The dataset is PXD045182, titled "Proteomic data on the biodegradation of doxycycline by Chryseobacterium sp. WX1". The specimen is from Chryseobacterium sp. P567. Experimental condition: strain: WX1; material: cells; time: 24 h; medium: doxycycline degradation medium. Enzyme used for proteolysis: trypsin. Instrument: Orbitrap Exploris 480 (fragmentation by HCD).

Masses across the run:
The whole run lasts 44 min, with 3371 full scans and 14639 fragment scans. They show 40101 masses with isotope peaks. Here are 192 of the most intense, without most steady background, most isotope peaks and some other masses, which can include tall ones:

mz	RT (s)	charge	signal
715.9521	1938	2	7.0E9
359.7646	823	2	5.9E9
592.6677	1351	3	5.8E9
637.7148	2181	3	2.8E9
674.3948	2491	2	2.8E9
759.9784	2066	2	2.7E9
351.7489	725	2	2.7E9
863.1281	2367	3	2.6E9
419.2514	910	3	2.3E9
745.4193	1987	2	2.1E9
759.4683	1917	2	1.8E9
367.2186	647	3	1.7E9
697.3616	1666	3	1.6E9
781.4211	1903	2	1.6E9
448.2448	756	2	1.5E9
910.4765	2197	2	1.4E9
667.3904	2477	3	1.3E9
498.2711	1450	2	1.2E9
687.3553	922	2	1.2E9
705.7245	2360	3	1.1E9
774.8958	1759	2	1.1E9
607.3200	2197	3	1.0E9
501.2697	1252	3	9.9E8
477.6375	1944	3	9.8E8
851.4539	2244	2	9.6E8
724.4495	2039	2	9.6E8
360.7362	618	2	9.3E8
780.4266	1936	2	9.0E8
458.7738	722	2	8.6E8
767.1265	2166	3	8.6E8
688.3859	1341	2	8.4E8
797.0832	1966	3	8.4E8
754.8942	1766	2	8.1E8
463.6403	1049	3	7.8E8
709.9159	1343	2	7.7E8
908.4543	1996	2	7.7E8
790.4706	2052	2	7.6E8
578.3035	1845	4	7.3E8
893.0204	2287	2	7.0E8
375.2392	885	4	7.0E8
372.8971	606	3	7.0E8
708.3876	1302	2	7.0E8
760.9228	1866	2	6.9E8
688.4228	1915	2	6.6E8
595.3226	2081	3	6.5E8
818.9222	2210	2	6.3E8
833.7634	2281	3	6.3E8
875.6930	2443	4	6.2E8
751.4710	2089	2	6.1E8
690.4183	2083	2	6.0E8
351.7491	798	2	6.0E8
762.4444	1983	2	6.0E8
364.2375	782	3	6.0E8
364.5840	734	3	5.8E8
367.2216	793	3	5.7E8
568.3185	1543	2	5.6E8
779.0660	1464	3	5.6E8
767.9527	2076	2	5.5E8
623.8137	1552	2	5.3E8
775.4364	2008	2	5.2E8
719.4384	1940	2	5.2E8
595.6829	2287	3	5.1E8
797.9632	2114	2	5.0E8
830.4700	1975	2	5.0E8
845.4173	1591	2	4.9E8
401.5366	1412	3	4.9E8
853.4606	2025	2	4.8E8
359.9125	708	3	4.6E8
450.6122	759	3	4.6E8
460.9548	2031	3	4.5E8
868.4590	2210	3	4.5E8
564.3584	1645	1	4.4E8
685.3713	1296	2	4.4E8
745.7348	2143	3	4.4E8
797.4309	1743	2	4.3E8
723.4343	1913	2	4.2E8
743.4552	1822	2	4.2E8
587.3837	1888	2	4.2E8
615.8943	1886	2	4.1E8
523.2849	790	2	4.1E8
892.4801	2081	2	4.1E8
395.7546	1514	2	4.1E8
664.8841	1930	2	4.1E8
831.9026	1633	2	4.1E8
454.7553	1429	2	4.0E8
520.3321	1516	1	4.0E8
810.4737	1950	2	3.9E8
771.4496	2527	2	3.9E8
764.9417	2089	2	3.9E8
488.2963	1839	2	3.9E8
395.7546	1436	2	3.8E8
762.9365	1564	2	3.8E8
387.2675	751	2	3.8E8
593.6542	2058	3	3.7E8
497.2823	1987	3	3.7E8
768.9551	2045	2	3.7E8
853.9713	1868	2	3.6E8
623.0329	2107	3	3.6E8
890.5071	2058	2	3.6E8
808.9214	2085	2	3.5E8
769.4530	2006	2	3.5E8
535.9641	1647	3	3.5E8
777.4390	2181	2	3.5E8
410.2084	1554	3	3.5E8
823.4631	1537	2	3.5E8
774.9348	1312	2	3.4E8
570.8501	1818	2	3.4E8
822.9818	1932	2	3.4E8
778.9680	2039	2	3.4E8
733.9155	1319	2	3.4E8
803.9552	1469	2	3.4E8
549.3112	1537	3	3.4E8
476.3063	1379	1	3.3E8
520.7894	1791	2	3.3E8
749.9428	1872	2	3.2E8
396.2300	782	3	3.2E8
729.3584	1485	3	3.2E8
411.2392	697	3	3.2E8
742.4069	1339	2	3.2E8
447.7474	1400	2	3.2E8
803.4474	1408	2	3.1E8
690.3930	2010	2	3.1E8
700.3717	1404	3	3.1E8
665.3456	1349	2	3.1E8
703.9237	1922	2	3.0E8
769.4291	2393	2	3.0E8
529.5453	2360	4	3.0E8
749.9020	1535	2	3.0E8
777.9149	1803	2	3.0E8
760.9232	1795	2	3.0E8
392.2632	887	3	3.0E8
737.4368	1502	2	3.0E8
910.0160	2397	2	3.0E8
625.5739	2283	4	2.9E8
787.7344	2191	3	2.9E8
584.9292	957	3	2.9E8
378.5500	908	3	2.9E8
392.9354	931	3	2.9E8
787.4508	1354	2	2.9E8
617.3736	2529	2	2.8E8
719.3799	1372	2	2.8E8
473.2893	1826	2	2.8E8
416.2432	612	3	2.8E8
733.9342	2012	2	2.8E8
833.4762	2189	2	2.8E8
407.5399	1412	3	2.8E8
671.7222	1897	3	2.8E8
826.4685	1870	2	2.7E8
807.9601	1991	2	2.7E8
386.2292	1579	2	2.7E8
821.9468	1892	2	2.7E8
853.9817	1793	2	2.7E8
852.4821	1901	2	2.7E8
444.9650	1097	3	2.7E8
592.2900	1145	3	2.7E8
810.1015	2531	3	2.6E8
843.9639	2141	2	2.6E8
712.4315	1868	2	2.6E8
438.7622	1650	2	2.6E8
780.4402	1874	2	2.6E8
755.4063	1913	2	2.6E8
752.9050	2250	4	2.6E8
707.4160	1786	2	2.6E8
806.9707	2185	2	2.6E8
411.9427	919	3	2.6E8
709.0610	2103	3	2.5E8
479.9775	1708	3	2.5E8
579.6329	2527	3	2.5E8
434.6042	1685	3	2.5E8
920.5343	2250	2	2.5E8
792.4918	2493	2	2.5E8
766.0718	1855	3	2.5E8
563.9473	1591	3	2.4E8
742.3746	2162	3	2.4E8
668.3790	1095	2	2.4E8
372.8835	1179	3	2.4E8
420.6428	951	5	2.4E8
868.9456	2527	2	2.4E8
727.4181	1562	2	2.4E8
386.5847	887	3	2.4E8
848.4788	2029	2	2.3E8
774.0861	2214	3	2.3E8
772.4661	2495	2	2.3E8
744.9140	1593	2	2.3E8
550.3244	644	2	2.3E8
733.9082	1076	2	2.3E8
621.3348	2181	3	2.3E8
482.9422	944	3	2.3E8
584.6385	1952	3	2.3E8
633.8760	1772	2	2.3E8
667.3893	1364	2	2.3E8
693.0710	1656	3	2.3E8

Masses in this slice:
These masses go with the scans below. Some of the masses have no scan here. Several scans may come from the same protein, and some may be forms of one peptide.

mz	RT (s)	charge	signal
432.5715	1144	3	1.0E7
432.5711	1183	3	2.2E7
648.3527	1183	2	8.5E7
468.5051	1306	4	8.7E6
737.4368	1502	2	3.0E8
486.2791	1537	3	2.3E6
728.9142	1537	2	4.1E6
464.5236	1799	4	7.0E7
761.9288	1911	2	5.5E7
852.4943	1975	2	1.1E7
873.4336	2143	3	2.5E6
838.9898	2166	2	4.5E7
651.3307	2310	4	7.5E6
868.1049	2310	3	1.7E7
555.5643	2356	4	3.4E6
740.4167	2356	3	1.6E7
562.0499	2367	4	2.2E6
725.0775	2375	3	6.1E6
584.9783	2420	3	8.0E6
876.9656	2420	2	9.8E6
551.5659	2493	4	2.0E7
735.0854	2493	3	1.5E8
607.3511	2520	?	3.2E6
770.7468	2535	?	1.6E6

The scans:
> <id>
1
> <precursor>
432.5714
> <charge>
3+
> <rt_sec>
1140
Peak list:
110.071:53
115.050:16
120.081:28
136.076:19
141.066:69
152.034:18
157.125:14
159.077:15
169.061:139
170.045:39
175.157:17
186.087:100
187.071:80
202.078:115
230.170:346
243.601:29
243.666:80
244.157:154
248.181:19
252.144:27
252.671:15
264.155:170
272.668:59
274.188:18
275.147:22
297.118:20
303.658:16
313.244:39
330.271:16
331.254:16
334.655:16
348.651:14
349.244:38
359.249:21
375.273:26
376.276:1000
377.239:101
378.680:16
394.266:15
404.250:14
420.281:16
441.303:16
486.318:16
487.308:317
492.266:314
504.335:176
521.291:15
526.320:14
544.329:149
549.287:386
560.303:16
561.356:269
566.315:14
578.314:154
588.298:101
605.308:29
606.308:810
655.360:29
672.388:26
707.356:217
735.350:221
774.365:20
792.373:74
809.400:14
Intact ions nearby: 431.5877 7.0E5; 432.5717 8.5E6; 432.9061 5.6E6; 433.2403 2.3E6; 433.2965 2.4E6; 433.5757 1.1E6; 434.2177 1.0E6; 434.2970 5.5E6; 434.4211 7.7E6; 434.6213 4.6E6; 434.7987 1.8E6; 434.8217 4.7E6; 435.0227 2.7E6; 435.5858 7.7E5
Ions assigned: 376.276: y(1), 504.335: y(2), 252.671: y(2)^2, 561.356: y(3), 377.239: b(1), 492.266: b(2), 549.287: b(3), 606.308: b(4), 735.350: b(5), 792.373: b(6), 359.249: y(1)-NH3, 487.308: y(2)-NH3, 244.157: y(2)-NH3^2, 544.329: y(3)-NH3, 272.668: y(3)-NH3^2, 672.388: y(4)-H2O, 588.298: b(4)-H2O, 774.365: b(6)-H2O, 349.244: a(1), 521.291: a(3), 578.314: a(4), 707.356: a(5), 115.050: internal GG, 159.077: internal GE-CO, 169.061: internal GE-H2O, 186.087: internal GQ, 187.071: internal GE, 120.081: imm F, 230.170: cleaved tag
Peptide call: [+229.1629]-FN[+0.9840]GGEGQK[+229.1629] (confidence 0.99)
Protein: a variant or close relative of Type VI secretion system needle protein Hcp (EU348_11755, A0A411DN77, Chryseobacterium indologenes)

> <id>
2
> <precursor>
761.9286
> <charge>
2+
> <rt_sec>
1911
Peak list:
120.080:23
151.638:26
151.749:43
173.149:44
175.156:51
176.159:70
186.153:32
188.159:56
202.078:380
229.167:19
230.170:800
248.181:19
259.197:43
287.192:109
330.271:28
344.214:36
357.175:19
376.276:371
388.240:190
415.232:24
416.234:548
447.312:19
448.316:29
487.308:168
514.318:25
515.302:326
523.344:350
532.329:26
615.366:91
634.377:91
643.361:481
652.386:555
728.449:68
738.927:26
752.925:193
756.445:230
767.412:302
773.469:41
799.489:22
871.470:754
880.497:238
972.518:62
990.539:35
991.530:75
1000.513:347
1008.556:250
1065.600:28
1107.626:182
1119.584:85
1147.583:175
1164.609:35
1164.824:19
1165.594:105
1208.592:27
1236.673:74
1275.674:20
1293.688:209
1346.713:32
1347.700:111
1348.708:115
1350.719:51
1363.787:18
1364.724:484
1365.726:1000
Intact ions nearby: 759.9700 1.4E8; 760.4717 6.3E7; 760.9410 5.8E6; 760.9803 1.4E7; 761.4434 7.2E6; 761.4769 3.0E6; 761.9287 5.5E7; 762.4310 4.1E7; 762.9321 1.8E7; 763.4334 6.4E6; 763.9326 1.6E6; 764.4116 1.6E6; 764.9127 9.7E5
Ions assigned: 376.276: y(1), 523.344: y(2), 652.386: y(3), 767.412: y(4), 880.497: y(5), 1008.556: y(6), 1107.626: y(7), 1236.673: y(8), 287.192: b(1), 416.234: b(2), 515.302: b(3), 643.361: b(4), 756.445: b(5), 871.470: b(6), 1000.513: b(7), 1147.583: b(8), 634.377: y(3)-H2O, 990.539: y(6)-H2O, 991.530: y(6)-NH3, 259.197: a(1), 388.240: a(2), 487.308: a(3), 615.366: a(4), 728.449: a(5), 972.518: a(7), 1119.584: a(8), 752.925: precursor-H2O^2, 357.175: internal EVQ, 120.080: imm F, 230.170: cleaved tag
Peptide call: [+229.1629]-GEVQLDEFK[+229.1629] (confidence 0.99)
Protein: DUF4760 domain-containing protein (EU348_21655, A0A411DTC2, Chryseobacterium indologenes)

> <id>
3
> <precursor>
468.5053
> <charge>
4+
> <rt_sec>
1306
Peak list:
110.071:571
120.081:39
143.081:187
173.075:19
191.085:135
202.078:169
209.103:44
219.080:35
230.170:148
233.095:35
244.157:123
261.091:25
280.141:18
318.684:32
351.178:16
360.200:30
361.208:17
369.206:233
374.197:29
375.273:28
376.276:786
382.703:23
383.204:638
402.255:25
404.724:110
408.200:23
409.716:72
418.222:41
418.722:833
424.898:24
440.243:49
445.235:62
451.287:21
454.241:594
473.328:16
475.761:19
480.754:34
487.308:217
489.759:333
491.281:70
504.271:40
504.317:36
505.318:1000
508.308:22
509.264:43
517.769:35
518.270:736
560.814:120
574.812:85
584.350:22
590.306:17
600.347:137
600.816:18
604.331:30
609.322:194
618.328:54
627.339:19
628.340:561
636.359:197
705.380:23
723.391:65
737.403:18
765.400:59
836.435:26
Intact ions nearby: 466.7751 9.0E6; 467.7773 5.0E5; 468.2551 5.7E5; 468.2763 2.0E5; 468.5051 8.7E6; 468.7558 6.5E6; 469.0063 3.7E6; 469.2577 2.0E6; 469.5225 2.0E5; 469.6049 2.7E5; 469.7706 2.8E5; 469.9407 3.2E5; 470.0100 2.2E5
Ions assigned: 376.276: y(1), 505.318: y(2), 636.359: y(3), 318.684: y(3)^2, 723.391: y(4), 491.281: b(3), 628.340: b(4), 765.400: b(5), 383.204: b(5)^2, 836.435: b(6), 418.722: b(6)^2, 454.241: b(7)^2, 489.759: b(8)^2, 518.270: b(9)^2, 574.812: b(10)^2, 618.328: b(11)^2, 487.308: y(2)-H2O, 244.157: y(2)-H2O^2, 705.380: y(4)-H2O, 374.197: b(5)-H2O^2, 409.716: b(6)-H2O^2, 445.235: b(7)-H2O^2, 480.754: b(8)-H2O^2, 509.264: b(9)-H2O^2, 609.322: b(11)-H2O^2, 600.347: a(4), 737.403: a(5), 143.081: internal AA, 191.085: internal SM-CO, 209.103: internal HA, 219.080: internal SM, 233.095: internal ME-CO, 261.091: internal ME, 280.141: internal HAA, 351.178: internal HAAA, 110.071: imm H, 120.081: imm F, 230.170: cleaved tag
Peptide call: [+229.1629]-FGGHHAAAGLSMEK[+229.1629] (confidence 0.99)
Protein: Single-stranded-DNA-specific exonuclease RecJ (recJ, A0A1Z3W7H8, Chryseobacterium indologenes)

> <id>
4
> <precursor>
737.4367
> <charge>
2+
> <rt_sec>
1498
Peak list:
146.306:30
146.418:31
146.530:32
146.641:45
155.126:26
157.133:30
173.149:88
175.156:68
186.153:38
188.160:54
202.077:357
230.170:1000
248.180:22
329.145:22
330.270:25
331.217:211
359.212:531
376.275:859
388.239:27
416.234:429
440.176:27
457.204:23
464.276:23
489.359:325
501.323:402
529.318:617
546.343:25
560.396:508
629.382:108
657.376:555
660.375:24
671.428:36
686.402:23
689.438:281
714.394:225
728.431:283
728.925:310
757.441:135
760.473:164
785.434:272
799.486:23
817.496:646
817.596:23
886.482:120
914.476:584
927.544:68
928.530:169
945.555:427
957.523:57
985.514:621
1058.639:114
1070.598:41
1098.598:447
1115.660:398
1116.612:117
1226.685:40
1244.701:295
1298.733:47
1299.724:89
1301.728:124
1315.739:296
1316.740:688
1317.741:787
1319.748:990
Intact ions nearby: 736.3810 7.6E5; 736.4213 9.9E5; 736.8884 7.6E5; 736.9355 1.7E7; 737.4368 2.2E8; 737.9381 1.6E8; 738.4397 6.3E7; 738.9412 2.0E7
Ions assigned: 376.275: y(1), 489.359: y(2), 560.396: y(3), 689.438: y(4), 760.473: y(5), 817.496: y(6), 945.555: y(7), 1058.639: y(8), 1115.660: y(9), 359.212: b(1), 416.234: b(2), 529.318: b(3), 657.376: b(4), 714.394: b(5), 785.434: b(6), 914.476: b(7), 985.514: b(8), 1098.598: b(9), 671.428: y(4)-H2O, 799.486: y(6)-H2O, 927.544: y(7)-H2O, 928.530: y(7)-NH3, 464.276: y(7)-H2O^2, 331.217: a(1), 388.239: a(2), 501.323: a(3), 629.382: a(4), 686.402: a(5), 757.441: a(6), 886.482: a(7), 957.523: a(8), 1070.598: a(9), 728.431: precursor-H2O^2, 728.925: precursor-NH3^2, 329.145: internal GAEA, 230.170: cleaved tag
Peptide call: [+229.1629]-EGIQGAEAIK[+229.1629] (confidence 0.99)
Protein: Probable transaldolase (fsa, A0A1N7JRQ8, Chryseobacterium gambrini)

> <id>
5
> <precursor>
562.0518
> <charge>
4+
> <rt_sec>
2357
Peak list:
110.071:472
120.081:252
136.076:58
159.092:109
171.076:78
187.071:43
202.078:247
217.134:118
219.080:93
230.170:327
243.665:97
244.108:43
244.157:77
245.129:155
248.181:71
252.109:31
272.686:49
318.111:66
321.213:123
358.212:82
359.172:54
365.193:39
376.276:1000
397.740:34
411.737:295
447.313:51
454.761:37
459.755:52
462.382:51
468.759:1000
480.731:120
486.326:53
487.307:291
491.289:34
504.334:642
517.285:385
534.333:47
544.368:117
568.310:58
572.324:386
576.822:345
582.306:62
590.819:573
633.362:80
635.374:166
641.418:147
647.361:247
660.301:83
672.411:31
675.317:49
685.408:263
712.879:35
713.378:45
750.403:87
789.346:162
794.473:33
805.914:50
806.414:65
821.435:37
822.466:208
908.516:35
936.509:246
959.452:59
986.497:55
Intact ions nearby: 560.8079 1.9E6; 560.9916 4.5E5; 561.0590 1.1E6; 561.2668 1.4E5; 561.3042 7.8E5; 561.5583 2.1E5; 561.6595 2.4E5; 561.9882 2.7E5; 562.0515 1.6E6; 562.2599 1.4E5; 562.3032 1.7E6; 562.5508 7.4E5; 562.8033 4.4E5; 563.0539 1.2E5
Ions assigned: 376.276: y(1), 504.334: y(2), 635.374: y(3), 750.403: y(4), 821.435: y(5), 572.324: b(3), 685.408: b(4), 822.466: b(5), 411.737: b(5)^2, 936.509: b(6), 468.759: b(6)^2, 517.285: b(7)^2, 590.819: b(8)^2, 647.361: b(9)^2, 712.879: b(10)^2, 805.914: b(12)^2, 486.326: y(2)-H2O, 487.307: y(2)-NH3, 244.157: y(2)-NH3^2, 459.755: b(6)-H2O^2, 582.306: b(8)-NH3^2, 794.473: a(5), 908.516: a(6), 187.071: internal AD, 217.134: internal PF-CO, 245.129: internal PF, 252.109: internal HN, 318.111: internal MAD, 358.212: internal PFL, 359.172: internal NPF, 365.193: internal IHN, 675.317: internal PFLMAD, 110.071: imm H, 120.081: imm F, 230.170: cleaved tag, 713.378: b(10)^2+i, 806.414: b(12)^2+i
Peptide call: [+229.1629]-LNDIHNPFLMADMQK[+229.1629] (confidence 0.99)
Protein: Single-stranded-DNA-specific exonuclease RecJ (recJ, A0A1Z3W7H8, Chryseobacterium indologenes)

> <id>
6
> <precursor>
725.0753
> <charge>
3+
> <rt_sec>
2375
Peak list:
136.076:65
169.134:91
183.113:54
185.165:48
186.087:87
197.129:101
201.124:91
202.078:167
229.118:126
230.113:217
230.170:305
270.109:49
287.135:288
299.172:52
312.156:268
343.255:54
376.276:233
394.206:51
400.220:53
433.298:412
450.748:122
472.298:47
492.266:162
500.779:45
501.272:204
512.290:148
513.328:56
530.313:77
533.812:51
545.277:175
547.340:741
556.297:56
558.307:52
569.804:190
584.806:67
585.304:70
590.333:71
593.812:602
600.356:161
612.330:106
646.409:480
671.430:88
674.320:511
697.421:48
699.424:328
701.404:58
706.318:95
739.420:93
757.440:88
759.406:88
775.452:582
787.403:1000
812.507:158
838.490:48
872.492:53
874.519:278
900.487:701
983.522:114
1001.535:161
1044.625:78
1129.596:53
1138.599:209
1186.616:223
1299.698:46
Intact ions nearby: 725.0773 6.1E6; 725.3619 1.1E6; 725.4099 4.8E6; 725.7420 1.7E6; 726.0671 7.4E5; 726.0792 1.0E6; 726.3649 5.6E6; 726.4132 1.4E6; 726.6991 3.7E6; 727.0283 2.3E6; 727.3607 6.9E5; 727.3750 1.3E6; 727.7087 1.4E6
Ions assigned: 376.276: y(1), 433.298: y(2), 547.340: y(3), 646.409: y(4), 775.452: y(5), 874.519: y(6), 1044.625: y(8), 872.492: y(14)^2, 545.277: b(3), 674.320: b(4), 787.403: b(5), 900.487: b(6), 1001.535: b(7), 1129.596: b(8), 1186.616: b(9), 1299.698: b(10), 530.313: y(3)-NH3, 757.440: y(5)-H2O, 983.522: b(7)-H2O, 759.406: a(5), 186.087: internal QG, 201.124: internal VE-CO, 229.118: internal VE, 230.113: internal TQ, 287.135: internal TQG, 299.172: internal QGL, 400.220: internal ITQG, 230.170: cleaved tag
Peptide call: [+229.1629]-EADELITQGLVEVNGK[+229.1629] (confidence 0.99)
Protein: Pseudouridine synthase (EU348_10845, A0A411DU56, Chryseobacterium indologenes)

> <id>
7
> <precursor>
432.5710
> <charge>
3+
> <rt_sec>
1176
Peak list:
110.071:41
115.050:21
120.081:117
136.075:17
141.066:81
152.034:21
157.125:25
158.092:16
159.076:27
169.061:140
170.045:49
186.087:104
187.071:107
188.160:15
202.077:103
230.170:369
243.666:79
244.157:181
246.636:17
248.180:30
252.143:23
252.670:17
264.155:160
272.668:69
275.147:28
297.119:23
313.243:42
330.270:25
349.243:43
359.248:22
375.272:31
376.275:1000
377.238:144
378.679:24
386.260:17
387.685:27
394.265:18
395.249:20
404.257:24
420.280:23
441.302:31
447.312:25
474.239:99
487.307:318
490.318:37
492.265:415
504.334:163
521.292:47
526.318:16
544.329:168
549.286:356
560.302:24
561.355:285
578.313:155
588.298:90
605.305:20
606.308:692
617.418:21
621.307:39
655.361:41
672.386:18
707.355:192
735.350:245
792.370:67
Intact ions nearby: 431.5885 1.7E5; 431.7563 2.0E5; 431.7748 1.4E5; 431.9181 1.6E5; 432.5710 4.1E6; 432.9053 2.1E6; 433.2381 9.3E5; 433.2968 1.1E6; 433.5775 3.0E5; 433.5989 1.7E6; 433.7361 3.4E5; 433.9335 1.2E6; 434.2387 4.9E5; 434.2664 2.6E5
The same precursor as scan 1. The peaks in common include that scan's b(3), b(4), b(5), b(6), y(1), y(2), y(2)^2 and y(3).
Ions assigned: 376.275: y(1), 504.334: y(2), 252.670: y(2)^2, 561.355: y(3), 377.238: b(1), 492.265: b(2), 549.286: b(3), 606.308: b(4), 735.350: b(5), 792.370: b(6), 359.248: y(1)-NH3, 487.307: y(2)-NH3, 244.157: y(2)-NH3^2, 544.329: y(3)-NH3, 272.668: y(3)-NH3^2, 672.386: y(4)-H2O, 588.298: b(4)-H2O, 349.243: a(1), 521.292: a(3), 578.313: a(4), 707.355: a(5), 115.050: internal GG, 158.092: internal GQ-CO, 159.076: internal GE-CO, 169.061: internal GE-H2O, 186.087: internal GQ, 187.071: internal GE, 120.081: imm F, 230.170: cleaved tag
Peptide call: [+229.1629]-FN[+0.9840]GGEGQK[+229.1629] (confidence 0.99)
Protein: a variant or close relative of Type VI secretion system needle protein Hcp (EU348_11755, A0A411DN77, Chryseobacterium indologenes)

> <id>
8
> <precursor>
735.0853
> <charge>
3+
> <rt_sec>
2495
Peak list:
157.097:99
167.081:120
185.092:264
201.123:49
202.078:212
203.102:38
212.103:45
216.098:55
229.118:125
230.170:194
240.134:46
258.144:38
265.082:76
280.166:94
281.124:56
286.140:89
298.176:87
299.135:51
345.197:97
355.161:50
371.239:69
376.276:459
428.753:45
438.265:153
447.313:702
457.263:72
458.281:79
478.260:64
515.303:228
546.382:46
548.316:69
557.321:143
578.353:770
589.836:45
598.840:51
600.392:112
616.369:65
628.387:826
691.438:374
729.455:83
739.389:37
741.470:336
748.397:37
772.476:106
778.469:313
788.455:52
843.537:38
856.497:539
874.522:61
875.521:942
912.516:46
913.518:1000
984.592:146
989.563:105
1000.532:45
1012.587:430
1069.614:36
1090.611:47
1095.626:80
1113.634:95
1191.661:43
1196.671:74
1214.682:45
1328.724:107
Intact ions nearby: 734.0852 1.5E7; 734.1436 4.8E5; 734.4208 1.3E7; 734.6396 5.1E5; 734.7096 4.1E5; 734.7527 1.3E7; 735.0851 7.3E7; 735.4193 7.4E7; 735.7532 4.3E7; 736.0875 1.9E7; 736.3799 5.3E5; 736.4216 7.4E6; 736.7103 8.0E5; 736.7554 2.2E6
Ions assigned: 376.276: y(1), 447.313: y(2), 578.353: y(3), 691.438: y(4), 778.469: y(5), 875.521: y(6), 438.265: y(6)^2, 989.563: y(7), 1090.611: y(8), 1191.661: y(9), 345.197: b(1), 458.281: b(2), 515.303: b(3), 628.387: b(4), 741.470: b(5), 856.497: b(6), 913.518: b(7), 1012.587: b(8), 1113.634: b(9), 1214.682: b(10), 1328.724: b(11), 1095.626: b(9)-H2O, 1196.671: b(10)-H2O, 600.392: a(4), 984.592: a(8), 157.097: internal GV, 167.081: internal PS-H2O, 185.092: internal PS, 201.123: internal VT, 203.102: internal TT, 212.103: internal NP, 216.098: internal TN, 229.118: internal LD, 240.134: internal GVT-H2O, 258.144: internal GVT, 280.166: internal PSL-H2O, 281.124: internal NPS-H2O, 286.140: internal LDG, 298.176: internal PSL, 299.135: internal NPS, 230.170: cleaved tag
Peptide call: [+229.1629]-DLGILDGVTTNPSLMAK[+229.1629] (confidence 0.99)
Protein: Probable transaldolase (fsa, A0A1N7JRQ8, Chryseobacterium gambrini)
Apparently also in the isolation window: [+229.1629]-IMAALLENNQTPEGIK[+229.1629] [z=3] - 546.382: y(3), 616.369: b(4), 729.455: b(5), 772.476: y(5)

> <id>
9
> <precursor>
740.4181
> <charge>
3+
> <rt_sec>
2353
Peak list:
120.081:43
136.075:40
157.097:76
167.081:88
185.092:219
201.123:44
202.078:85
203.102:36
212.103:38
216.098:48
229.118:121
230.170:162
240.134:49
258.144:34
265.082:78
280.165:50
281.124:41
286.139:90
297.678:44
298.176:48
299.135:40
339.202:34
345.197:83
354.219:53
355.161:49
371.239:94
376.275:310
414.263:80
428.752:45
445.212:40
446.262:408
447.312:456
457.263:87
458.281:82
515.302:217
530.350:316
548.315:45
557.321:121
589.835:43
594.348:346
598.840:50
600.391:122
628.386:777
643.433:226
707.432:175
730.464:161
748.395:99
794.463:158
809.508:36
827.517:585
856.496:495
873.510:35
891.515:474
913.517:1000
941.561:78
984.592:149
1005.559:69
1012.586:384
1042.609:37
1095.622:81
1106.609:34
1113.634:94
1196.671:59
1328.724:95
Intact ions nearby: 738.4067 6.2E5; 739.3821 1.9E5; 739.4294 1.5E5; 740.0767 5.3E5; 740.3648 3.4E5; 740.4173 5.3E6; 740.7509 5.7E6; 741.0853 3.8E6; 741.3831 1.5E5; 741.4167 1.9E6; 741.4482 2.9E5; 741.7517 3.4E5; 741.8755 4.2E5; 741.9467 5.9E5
Compared with scan 8, the neutral mass is about 16.00 Da heavier. Shared peaks include that scan's b(4), b(6), b(7), b(8), b(9), b(11), y(1) and y(2). Moved by the same mass, divided by the ion's charge: scan 8's y(3) to 594.348, y(4) to 707.432, y(5) to 794.463, y(6) to 891.515, y(6)^2 to 446.262.
Ions assigned: 376.275: y(1), 447.312: y(2), 594.348: y(3), 297.678: y(3)^2, 707.432: y(4), 354.219: y(4)^2, 794.463: y(5), 891.515: y(6), 446.262: y(6)^2, 1005.559: y(7), 1106.609: y(8), 345.197: b(1), 458.281: b(2), 515.302: b(3), 628.386: b(4), 856.496: b(6), 913.517: b(7), 1012.586: b(8), 1113.634: b(9), 1328.724: b(11), 530.350: y(3)-CH4SO, 643.433: y(4)-CH4SO, 730.464: y(5)-CH4SO, 827.517: y(6)-CH4SO, 873.510: y(6)-H2O, 414.263: y(6)-CH4SO^2, 941.561: y(7)-CH4SO, 1042.609: y(8)-CH4SO, 1095.622: b(9)-H2O, 1196.671: b(10)-H2O, 600.391: a(4), 984.592: a(8), 157.097: internal GV, 167.081: internal PS-H2O, 185.092: internal PS, 201.123: internal VT, 203.102: internal TT, 212.103: internal NP, 216.098: internal TN, 229.118: internal LD, 240.134: internal GVT-H2O, 258.144: internal GVT, 280.165: internal PSL-H2O, 281.124: internal NPS-H2O, 286.139: internal LDG, 298.176: internal PSL, 299.135: internal NPS, 445.212: internal PSLM[+15.9949], 230.170: cleaved tag
Peptide call: [+229.1629]-DLGILDGVTTNPSLM[+15.9949]AK[+229.1629] (confidence 0.99)
Protein: Probable transaldolase (fsa, A0A1N7JRQ8, Chryseobacterium gambrini)

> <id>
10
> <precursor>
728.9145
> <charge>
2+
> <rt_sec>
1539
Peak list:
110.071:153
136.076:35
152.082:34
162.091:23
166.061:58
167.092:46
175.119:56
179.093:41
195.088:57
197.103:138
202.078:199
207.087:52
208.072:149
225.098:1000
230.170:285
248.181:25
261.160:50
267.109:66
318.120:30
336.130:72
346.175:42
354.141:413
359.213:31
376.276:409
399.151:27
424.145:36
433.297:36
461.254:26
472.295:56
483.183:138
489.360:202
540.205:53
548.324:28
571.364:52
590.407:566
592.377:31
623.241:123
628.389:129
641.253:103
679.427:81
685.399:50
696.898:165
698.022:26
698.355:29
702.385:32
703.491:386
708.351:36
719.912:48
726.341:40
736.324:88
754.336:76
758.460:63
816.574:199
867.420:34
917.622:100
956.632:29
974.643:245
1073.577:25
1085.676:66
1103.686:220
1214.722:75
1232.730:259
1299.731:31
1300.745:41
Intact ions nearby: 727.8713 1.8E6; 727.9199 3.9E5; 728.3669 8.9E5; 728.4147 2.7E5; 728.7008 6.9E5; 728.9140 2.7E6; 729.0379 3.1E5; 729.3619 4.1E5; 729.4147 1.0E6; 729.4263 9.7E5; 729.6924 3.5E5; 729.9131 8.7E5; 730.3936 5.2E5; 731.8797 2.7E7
Ions assigned: 376.276: y(1), 489.360: y(2), 590.407: y(3), 703.491: y(4), 816.574: y(5), 917.622: y(6), 974.643: y(7), 1103.686: y(8), 1232.730: y(9), 685.399: y(10)^2, 225.098: b(2), 354.141: b(3), 483.183: b(4), 540.205: b(5), 641.253: b(6), 754.336: b(7), 867.420: b(8), 956.632: y(7)-H2O, 1085.676: y(8)-H2O, 1214.722: y(9)-H2O, 207.087: b(2)-H2O, 336.130: b(3)-H2O, 623.241: b(6)-H2O, 736.324: b(7)-H2O, 197.103: a(2), 726.341: a(7), 719.912: precursor-H2O^2, 267.109: internal HE, 110.071: imm H, 230.170: cleaved tag
Peptide call: SHEEGTLITLK[+229.1629] (confidence 0.99)
Protein: Type VI secretion system needle protein Hcp (EU348_11755, A0A411DN77, Chryseobacterium indologenes)

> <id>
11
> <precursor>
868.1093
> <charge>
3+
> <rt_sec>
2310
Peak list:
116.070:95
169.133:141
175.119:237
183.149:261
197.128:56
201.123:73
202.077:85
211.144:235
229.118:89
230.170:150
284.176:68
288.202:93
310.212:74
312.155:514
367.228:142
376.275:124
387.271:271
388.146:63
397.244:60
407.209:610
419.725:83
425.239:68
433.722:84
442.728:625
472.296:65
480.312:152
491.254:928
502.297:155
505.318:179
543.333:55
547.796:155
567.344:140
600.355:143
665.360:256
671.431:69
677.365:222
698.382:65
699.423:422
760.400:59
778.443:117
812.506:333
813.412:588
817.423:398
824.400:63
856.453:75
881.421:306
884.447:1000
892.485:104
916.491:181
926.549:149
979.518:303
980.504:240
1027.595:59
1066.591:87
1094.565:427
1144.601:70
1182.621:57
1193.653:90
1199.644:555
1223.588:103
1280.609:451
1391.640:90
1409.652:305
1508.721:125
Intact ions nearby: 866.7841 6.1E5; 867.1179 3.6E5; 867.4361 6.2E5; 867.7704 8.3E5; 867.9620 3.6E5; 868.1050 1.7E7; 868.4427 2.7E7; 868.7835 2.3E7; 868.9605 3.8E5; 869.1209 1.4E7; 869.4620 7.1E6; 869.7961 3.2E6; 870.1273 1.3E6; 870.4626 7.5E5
Ions assigned: 175.119: y(1), 288.202: y(2), 387.271: y(3), 502.297: y(4), 665.360: y(5), 778.443: y(6), 892.485: y(7), 979.518: y(8), 1223.588: y(10), 1280.609: y(11), 1409.652: y(12), 1508.721: y(13), 367.228: b(1), 480.312: b(2), 567.344: b(3), 284.176: b(3)^2, 698.382: b(4), 813.412: b(5), 407.209: b(5)^2, 884.447: b(6), 442.728: b(6)^2, 491.254: b(7)^2, 547.796: b(8)^2, 1193.653: b(9), 1391.640: y(12)-H2O, 433.722: b(6)-H2O^2, 856.453: a(6), 183.149: internal PL-CO, 201.123: internal LS, 211.144: internal PL, 229.118: internal VE, 310.212: internal PLV, 230.170: cleaved tag
Peptide call: [+229.1629]-HLSMDAPLVEGEDSNLYDVLR (confidence 0.99)
Protein: RpoD (rpoD, Q5ICN6, Chryseobacterium indologenes)
Apparently also in the isolation window: [+229.1629]-IEAGVINTGDPVDIVGM[+15.9949]GDEK[+229.1629] [z=3] - 376.275: y(1), 472.296: b(2), 505.318: y(2), 543.333: b(3), 600.355: b(4), 677.365: y(4), 699.423: b(5), 812.506: b(6), 824.400: y(5), 881.421: y(6), 926.549: b(7), 1027.595: b(8), 1199.644: b(10)

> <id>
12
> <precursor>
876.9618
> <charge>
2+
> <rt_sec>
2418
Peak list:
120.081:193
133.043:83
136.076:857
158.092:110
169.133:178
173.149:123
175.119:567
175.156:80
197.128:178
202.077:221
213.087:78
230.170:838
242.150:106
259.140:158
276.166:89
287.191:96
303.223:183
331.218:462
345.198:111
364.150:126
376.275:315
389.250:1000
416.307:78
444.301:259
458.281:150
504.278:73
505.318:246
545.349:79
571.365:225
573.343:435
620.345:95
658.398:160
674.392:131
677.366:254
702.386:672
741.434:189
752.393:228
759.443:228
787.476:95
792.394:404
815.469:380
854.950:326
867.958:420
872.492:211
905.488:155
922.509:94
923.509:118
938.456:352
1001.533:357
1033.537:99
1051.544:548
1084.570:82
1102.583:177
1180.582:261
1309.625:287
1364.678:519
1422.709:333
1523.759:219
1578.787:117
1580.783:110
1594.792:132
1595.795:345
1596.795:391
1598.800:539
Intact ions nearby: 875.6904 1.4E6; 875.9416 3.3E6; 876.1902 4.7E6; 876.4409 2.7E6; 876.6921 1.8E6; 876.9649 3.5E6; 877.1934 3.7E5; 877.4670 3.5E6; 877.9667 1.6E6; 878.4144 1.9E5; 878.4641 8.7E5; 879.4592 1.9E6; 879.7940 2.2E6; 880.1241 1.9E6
Ions assigned: 175.119: y(1), 276.166: y(2), 389.250: y(3), 504.278: y(4), 752.393: y(6), 938.456: y(8), 1051.544: y(9), 1180.582: y(10), 1309.625: y(11), 1422.709: y(12), 331.218: b(1), 444.301: b(2), 573.343: b(3), 702.386: b(4), 815.469: b(5), 872.492: b(6), 1001.533: b(7), 1102.583: b(8), 1364.678: b(10), 158.092: y(1)-NH3, 259.140: y(2)-NH3, 1033.537: y(9)-H2O, 1084.570: b(8)-H2O, 303.223: a(1), 416.307: a(2), 545.349: a(3), 674.392: a(4), 787.476: a(5), 867.958: precursor-H2O^2, 364.150: internal TFD, 120.081: imm F, 230.170: cleaved tag
Peptide call: [+229.1629]-TLEEIGETFDLTR (confidence 0.99)
Protein: RpoD (rpoD, Q5ICN6, Chryseobacterium indologenes)

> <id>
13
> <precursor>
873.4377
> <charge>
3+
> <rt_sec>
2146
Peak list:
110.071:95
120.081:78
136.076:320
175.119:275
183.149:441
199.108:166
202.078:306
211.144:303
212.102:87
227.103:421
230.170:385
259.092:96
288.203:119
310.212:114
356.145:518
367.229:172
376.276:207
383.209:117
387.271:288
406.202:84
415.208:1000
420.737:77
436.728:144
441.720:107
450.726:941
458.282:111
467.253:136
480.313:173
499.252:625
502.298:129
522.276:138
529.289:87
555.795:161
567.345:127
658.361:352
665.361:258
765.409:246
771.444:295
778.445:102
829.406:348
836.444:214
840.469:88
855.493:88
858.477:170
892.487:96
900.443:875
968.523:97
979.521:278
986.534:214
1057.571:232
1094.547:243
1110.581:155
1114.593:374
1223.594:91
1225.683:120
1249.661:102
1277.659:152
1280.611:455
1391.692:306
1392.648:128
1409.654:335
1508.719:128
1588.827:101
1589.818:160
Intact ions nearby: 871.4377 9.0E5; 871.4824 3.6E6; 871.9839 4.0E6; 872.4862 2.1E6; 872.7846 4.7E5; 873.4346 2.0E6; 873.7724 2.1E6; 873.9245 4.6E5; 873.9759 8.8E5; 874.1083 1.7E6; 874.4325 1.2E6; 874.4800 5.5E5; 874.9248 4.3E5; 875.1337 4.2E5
Relative to scan 11, the neutral mass is about 15.99 Da heavier. Recurring here: scan 11's y(5), y(6), y(7), y(8), y(10), y(11), y(12) and y(13). Shifted by that mass, divided by the ion's charge: that scan's b(5) to 829.406, b(5)^2 to 415.208, b(6) to 900.443, b(6)^2 to 450.726, b(7)^2 to 499.252.
Ions assigned: 175.119: y(1), 288.203: y(2), 387.271: y(3), 502.298: y(4), 665.361: y(5), 778.445: y(6), 892.487: y(7), 979.521: y(8), 1094.547: y(9), 1223.594: y(10), 1280.611: y(11), 1409.654: y(12), 1508.719: y(13), 367.229: b(1), 480.313: b(2), 567.345: b(3), 829.406: b(5), 415.208: b(5)^2, 900.443: b(6), 450.726: b(6)^2, 499.252: b(7)^2, 1110.581: b(8), 555.795: b(8)^2, 765.409: b(5)-CH4SO, 406.202: b(5)-H2O^2, 836.444: b(6)-CH4SO, 441.720: b(6)-H2O^2, 183.149: internal PL-CO, 211.144: internal PL, 310.212: internal PLV, 110.071: imm H, 136.076: imm Y, 230.170: cleaved tag
Peptide call: [+229.1629]-HLSM[+15.9949]DAPLVEGEDSNLYDVLR (confidence 0.99)
Protein: RpoD (rpoD, Q5ICN6, Chryseobacterium indologenes)

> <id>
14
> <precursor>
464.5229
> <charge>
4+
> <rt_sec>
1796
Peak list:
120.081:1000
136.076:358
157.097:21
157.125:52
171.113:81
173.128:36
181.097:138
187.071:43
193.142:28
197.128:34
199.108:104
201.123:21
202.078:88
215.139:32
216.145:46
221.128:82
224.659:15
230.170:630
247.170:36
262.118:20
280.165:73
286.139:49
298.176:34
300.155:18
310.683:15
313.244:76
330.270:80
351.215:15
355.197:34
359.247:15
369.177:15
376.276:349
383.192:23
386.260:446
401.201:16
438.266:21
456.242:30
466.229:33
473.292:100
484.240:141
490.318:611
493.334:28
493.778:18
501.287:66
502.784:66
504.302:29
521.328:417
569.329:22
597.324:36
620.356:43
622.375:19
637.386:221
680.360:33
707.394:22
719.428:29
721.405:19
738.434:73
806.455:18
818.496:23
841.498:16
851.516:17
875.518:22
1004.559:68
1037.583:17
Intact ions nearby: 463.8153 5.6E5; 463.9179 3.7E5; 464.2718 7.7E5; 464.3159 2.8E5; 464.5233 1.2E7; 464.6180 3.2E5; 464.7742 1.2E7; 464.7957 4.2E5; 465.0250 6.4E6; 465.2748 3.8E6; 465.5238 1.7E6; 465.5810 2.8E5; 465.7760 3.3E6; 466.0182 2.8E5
Ions assigned: 376.276: y(1), 490.318: y(2), 637.386: y(3), 738.434: y(4), 851.516: y(5), 1037.583: y(7), 521.328: b(2), 719.428: b(4), 818.496: b(5), 875.518: b(6), 438.266: b(6)^2, 1004.559: b(7), 502.784: b(7)^2, 359.247: y(1)-NH3, 473.292: y(2)-NH3, 620.356: y(3)-NH3, 310.683: y(3)-NH3^2, 721.405: y(4)-NH3, 504.302: b(2)-NH3, 351.215: b(4)-H2O^2, 493.778: b(7)-H2O^2, 493.334: a(2), 157.097: internal VG, 171.113: internal PT-CO, 173.128: internal TV-CO, 181.097: internal PT-H2O, 187.071: internal GE, 197.128: internal IT-H2O, 199.108: internal PT, 201.123: internal TV, 215.139: internal IT, 262.118: internal FN, 280.165: internal PTV-H2O, 286.139: internal VGE, 298.176: internal PTV, 300.155: internal GEI, 355.197: internal PTVG, 401.201: internal GEIT, 484.240: internal PTVGE, 597.324: internal PTVGEI, 120.081: imm F, 136.076: imm Y, 230.170: cleaved tag
Peptide call: YK[+229.1629]PTVGEITFNK[+229.1629] (confidence 0.99)
Protein: Type VI secretion system needle protein Hcp (EU348_11755, A0A411DN77, Chryseobacterium indologenes)

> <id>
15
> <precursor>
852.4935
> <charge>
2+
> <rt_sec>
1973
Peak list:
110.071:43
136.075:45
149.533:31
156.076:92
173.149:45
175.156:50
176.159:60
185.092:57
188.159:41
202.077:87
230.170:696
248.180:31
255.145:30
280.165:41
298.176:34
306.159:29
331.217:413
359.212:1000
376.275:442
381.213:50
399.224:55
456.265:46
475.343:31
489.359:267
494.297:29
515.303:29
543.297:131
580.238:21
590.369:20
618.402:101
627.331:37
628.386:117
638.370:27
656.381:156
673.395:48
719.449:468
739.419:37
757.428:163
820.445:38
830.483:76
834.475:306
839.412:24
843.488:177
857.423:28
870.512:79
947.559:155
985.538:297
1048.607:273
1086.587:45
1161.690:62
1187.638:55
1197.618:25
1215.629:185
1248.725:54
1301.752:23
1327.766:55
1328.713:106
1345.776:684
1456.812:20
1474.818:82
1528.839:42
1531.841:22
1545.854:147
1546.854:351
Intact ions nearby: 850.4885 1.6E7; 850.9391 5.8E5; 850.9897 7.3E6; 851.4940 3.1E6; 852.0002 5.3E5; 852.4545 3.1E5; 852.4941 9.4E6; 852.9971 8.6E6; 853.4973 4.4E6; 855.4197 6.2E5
Ions assigned: none
Peptide call: no confident match

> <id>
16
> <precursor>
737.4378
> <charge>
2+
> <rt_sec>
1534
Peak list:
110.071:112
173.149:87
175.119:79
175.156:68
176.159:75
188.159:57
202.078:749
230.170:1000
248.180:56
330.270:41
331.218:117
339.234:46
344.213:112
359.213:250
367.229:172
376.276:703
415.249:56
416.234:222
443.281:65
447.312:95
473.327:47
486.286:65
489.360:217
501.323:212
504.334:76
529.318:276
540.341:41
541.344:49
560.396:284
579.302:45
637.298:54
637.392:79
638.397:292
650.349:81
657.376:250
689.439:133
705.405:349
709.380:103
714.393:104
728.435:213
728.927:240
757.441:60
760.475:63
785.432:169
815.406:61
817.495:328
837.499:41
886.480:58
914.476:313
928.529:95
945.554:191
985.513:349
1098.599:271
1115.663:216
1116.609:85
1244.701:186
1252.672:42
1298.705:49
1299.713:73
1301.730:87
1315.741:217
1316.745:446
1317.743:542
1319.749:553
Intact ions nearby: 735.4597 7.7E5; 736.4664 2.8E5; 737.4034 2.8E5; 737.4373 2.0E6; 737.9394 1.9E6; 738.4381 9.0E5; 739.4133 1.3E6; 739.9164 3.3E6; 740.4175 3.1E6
The same precursor as scan 4. Recurring here: scan 4's y(1), y(2), y(3), y(4), y(5), y(6), y(7) and y(9).
Ions assigned: 376.276: y(1), 489.360: y(2), 560.396: y(3), 689.439: y(4), 760.475: y(5), 817.495: y(6), 945.554: y(7), 1115.663: y(9), 359.213: b(1), 416.234: b(2), 529.318: b(3), 657.376: b(4), 714.393: b(5), 785.432: b(6), 914.476: b(7), 985.513: b(8), 1098.599: b(9), 928.529: y(7)-NH3, 331.218: a(1), 501.323: a(3), 757.441: a(6), 886.480: a(7), 728.435: precursor-H2O^2, 728.927: precursor-NH3^2, 230.170: cleaved tag
Peptide call: [+229.1629]-EGIQGAEAIK[+229.1629] (confidence 0.99)
Protein: Probable transaldolase (fsa, A0A1N7JRQ8, Chryseobacterium gambrini)

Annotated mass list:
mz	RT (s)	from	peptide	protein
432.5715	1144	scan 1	[+229.1629]-FN[+0.9840]GGEGQK[+229.1629]	a variant or close relative of Type VI secretion system needle protein Hcp (A0A411DN77)
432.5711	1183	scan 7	[+229.1629]-FN[+0.9840]GGEGQK[+229.1629]	a variant or close relative of Type VI secretion system needle protein Hcp (A0A411DN77)
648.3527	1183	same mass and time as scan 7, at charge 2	[+229.1629]-FN[+0.9840]GGEGQK[+229.1629]	a variant or close relative of Type VI secretion system needle protein Hcp (A0A411DN77)
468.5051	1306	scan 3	[+229.1629]-FGGHHAAAGLSMEK[+229.1629]	recJ
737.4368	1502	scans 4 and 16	[+229.1629]-EGIQGAEAIK[+229.1629]	fsa
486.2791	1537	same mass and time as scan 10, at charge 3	SHEEGTLITLK[+229.1629]	Type VI secretion system needle protein Hcp (A0A411DN77)
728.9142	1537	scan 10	SHEEGTLITLK[+229.1629]	Type VI secretion system needle protein Hcp (A0A411DN77)
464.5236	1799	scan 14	YK[+229.1629]PTVGEITFNK[+229.1629]	Type VI secretion system needle protein Hcp (A0A411DN77)
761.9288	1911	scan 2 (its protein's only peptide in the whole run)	[+229.1629]-GEVQLDEFK[+229.1629]	DUF4760 domain-containing protein (A0A411DTC2) (rests on one peptide)
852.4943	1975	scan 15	unknown	-
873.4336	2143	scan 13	[+229.1629]-HLSM[+15.9949]DAPLVEGEDSNLYDVLR	rpoD
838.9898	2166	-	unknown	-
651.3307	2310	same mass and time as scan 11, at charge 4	[+229.1629]-HLSMDAPLVEGEDSNLYDVLR	rpoD
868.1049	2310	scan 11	[+229.1629]-HLSMDAPLVEGEDSNLYDVLR	rpoD
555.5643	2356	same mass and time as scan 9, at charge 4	[+229.1629]-DLGILDGVTTNPSLM[+15.9949]AK[+229.1629]	fsa
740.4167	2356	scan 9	[+229.1629]-DLGILDGVTTNPSLM[+15.9949]AK[+229.1629]	fsa
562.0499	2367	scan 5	[+229.1629]-LNDIHNPFLMADMQK[+229.1629]	recJ
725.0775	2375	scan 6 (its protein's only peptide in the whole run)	[+229.1629]-EADELITQGLVEVNGK[+229.1629]	Pseudouridine synthase (A0A411DU56) (rests on one peptide)
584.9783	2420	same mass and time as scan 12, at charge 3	[+229.1629]-TLEEIGETFDLTR	rpoD
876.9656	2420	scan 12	[+229.1629]-TLEEIGETFDLTR	rpoD
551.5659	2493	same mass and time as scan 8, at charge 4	[+229.1629]-DLGILDGVTTNPSLMAK[+229.1629]	fsa
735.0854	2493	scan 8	[+229.1629]-DLGILDGVTTNPSLMAK[+229.1629]	fsa
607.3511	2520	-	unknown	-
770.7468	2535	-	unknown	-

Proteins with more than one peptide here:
- Scans 1, 7, 10 and 14: 3 peptides of Type VI secretion system needle protein Hcp (EU348_11755, A0A411DN77, Chryseobacterium indologenes) or of its close relatives.
- Scans 3 and 5: 2 peptides of Single-stranded-DNA-specific exonuclease RecJ (recJ, A0A1Z3W7H8, Chryseobacterium indologenes). These scans cover residues 52-66 and 415-428 of its 570 residues.
- Scans 4, 8, 9 and 16: 2 peptides of Probable transaldolase (fsa, A0A1N7JRQ8, Chryseobacterium gambrini). These scans cover residues 18-44 of its 217 residues.
- Scans 11, 12 and 13: 2 peptides of RpoD (rpoD, Q5ICN6, Chryseobacterium indologenes). These scans cover residues 179-199 and 247-259 of its 288 residues.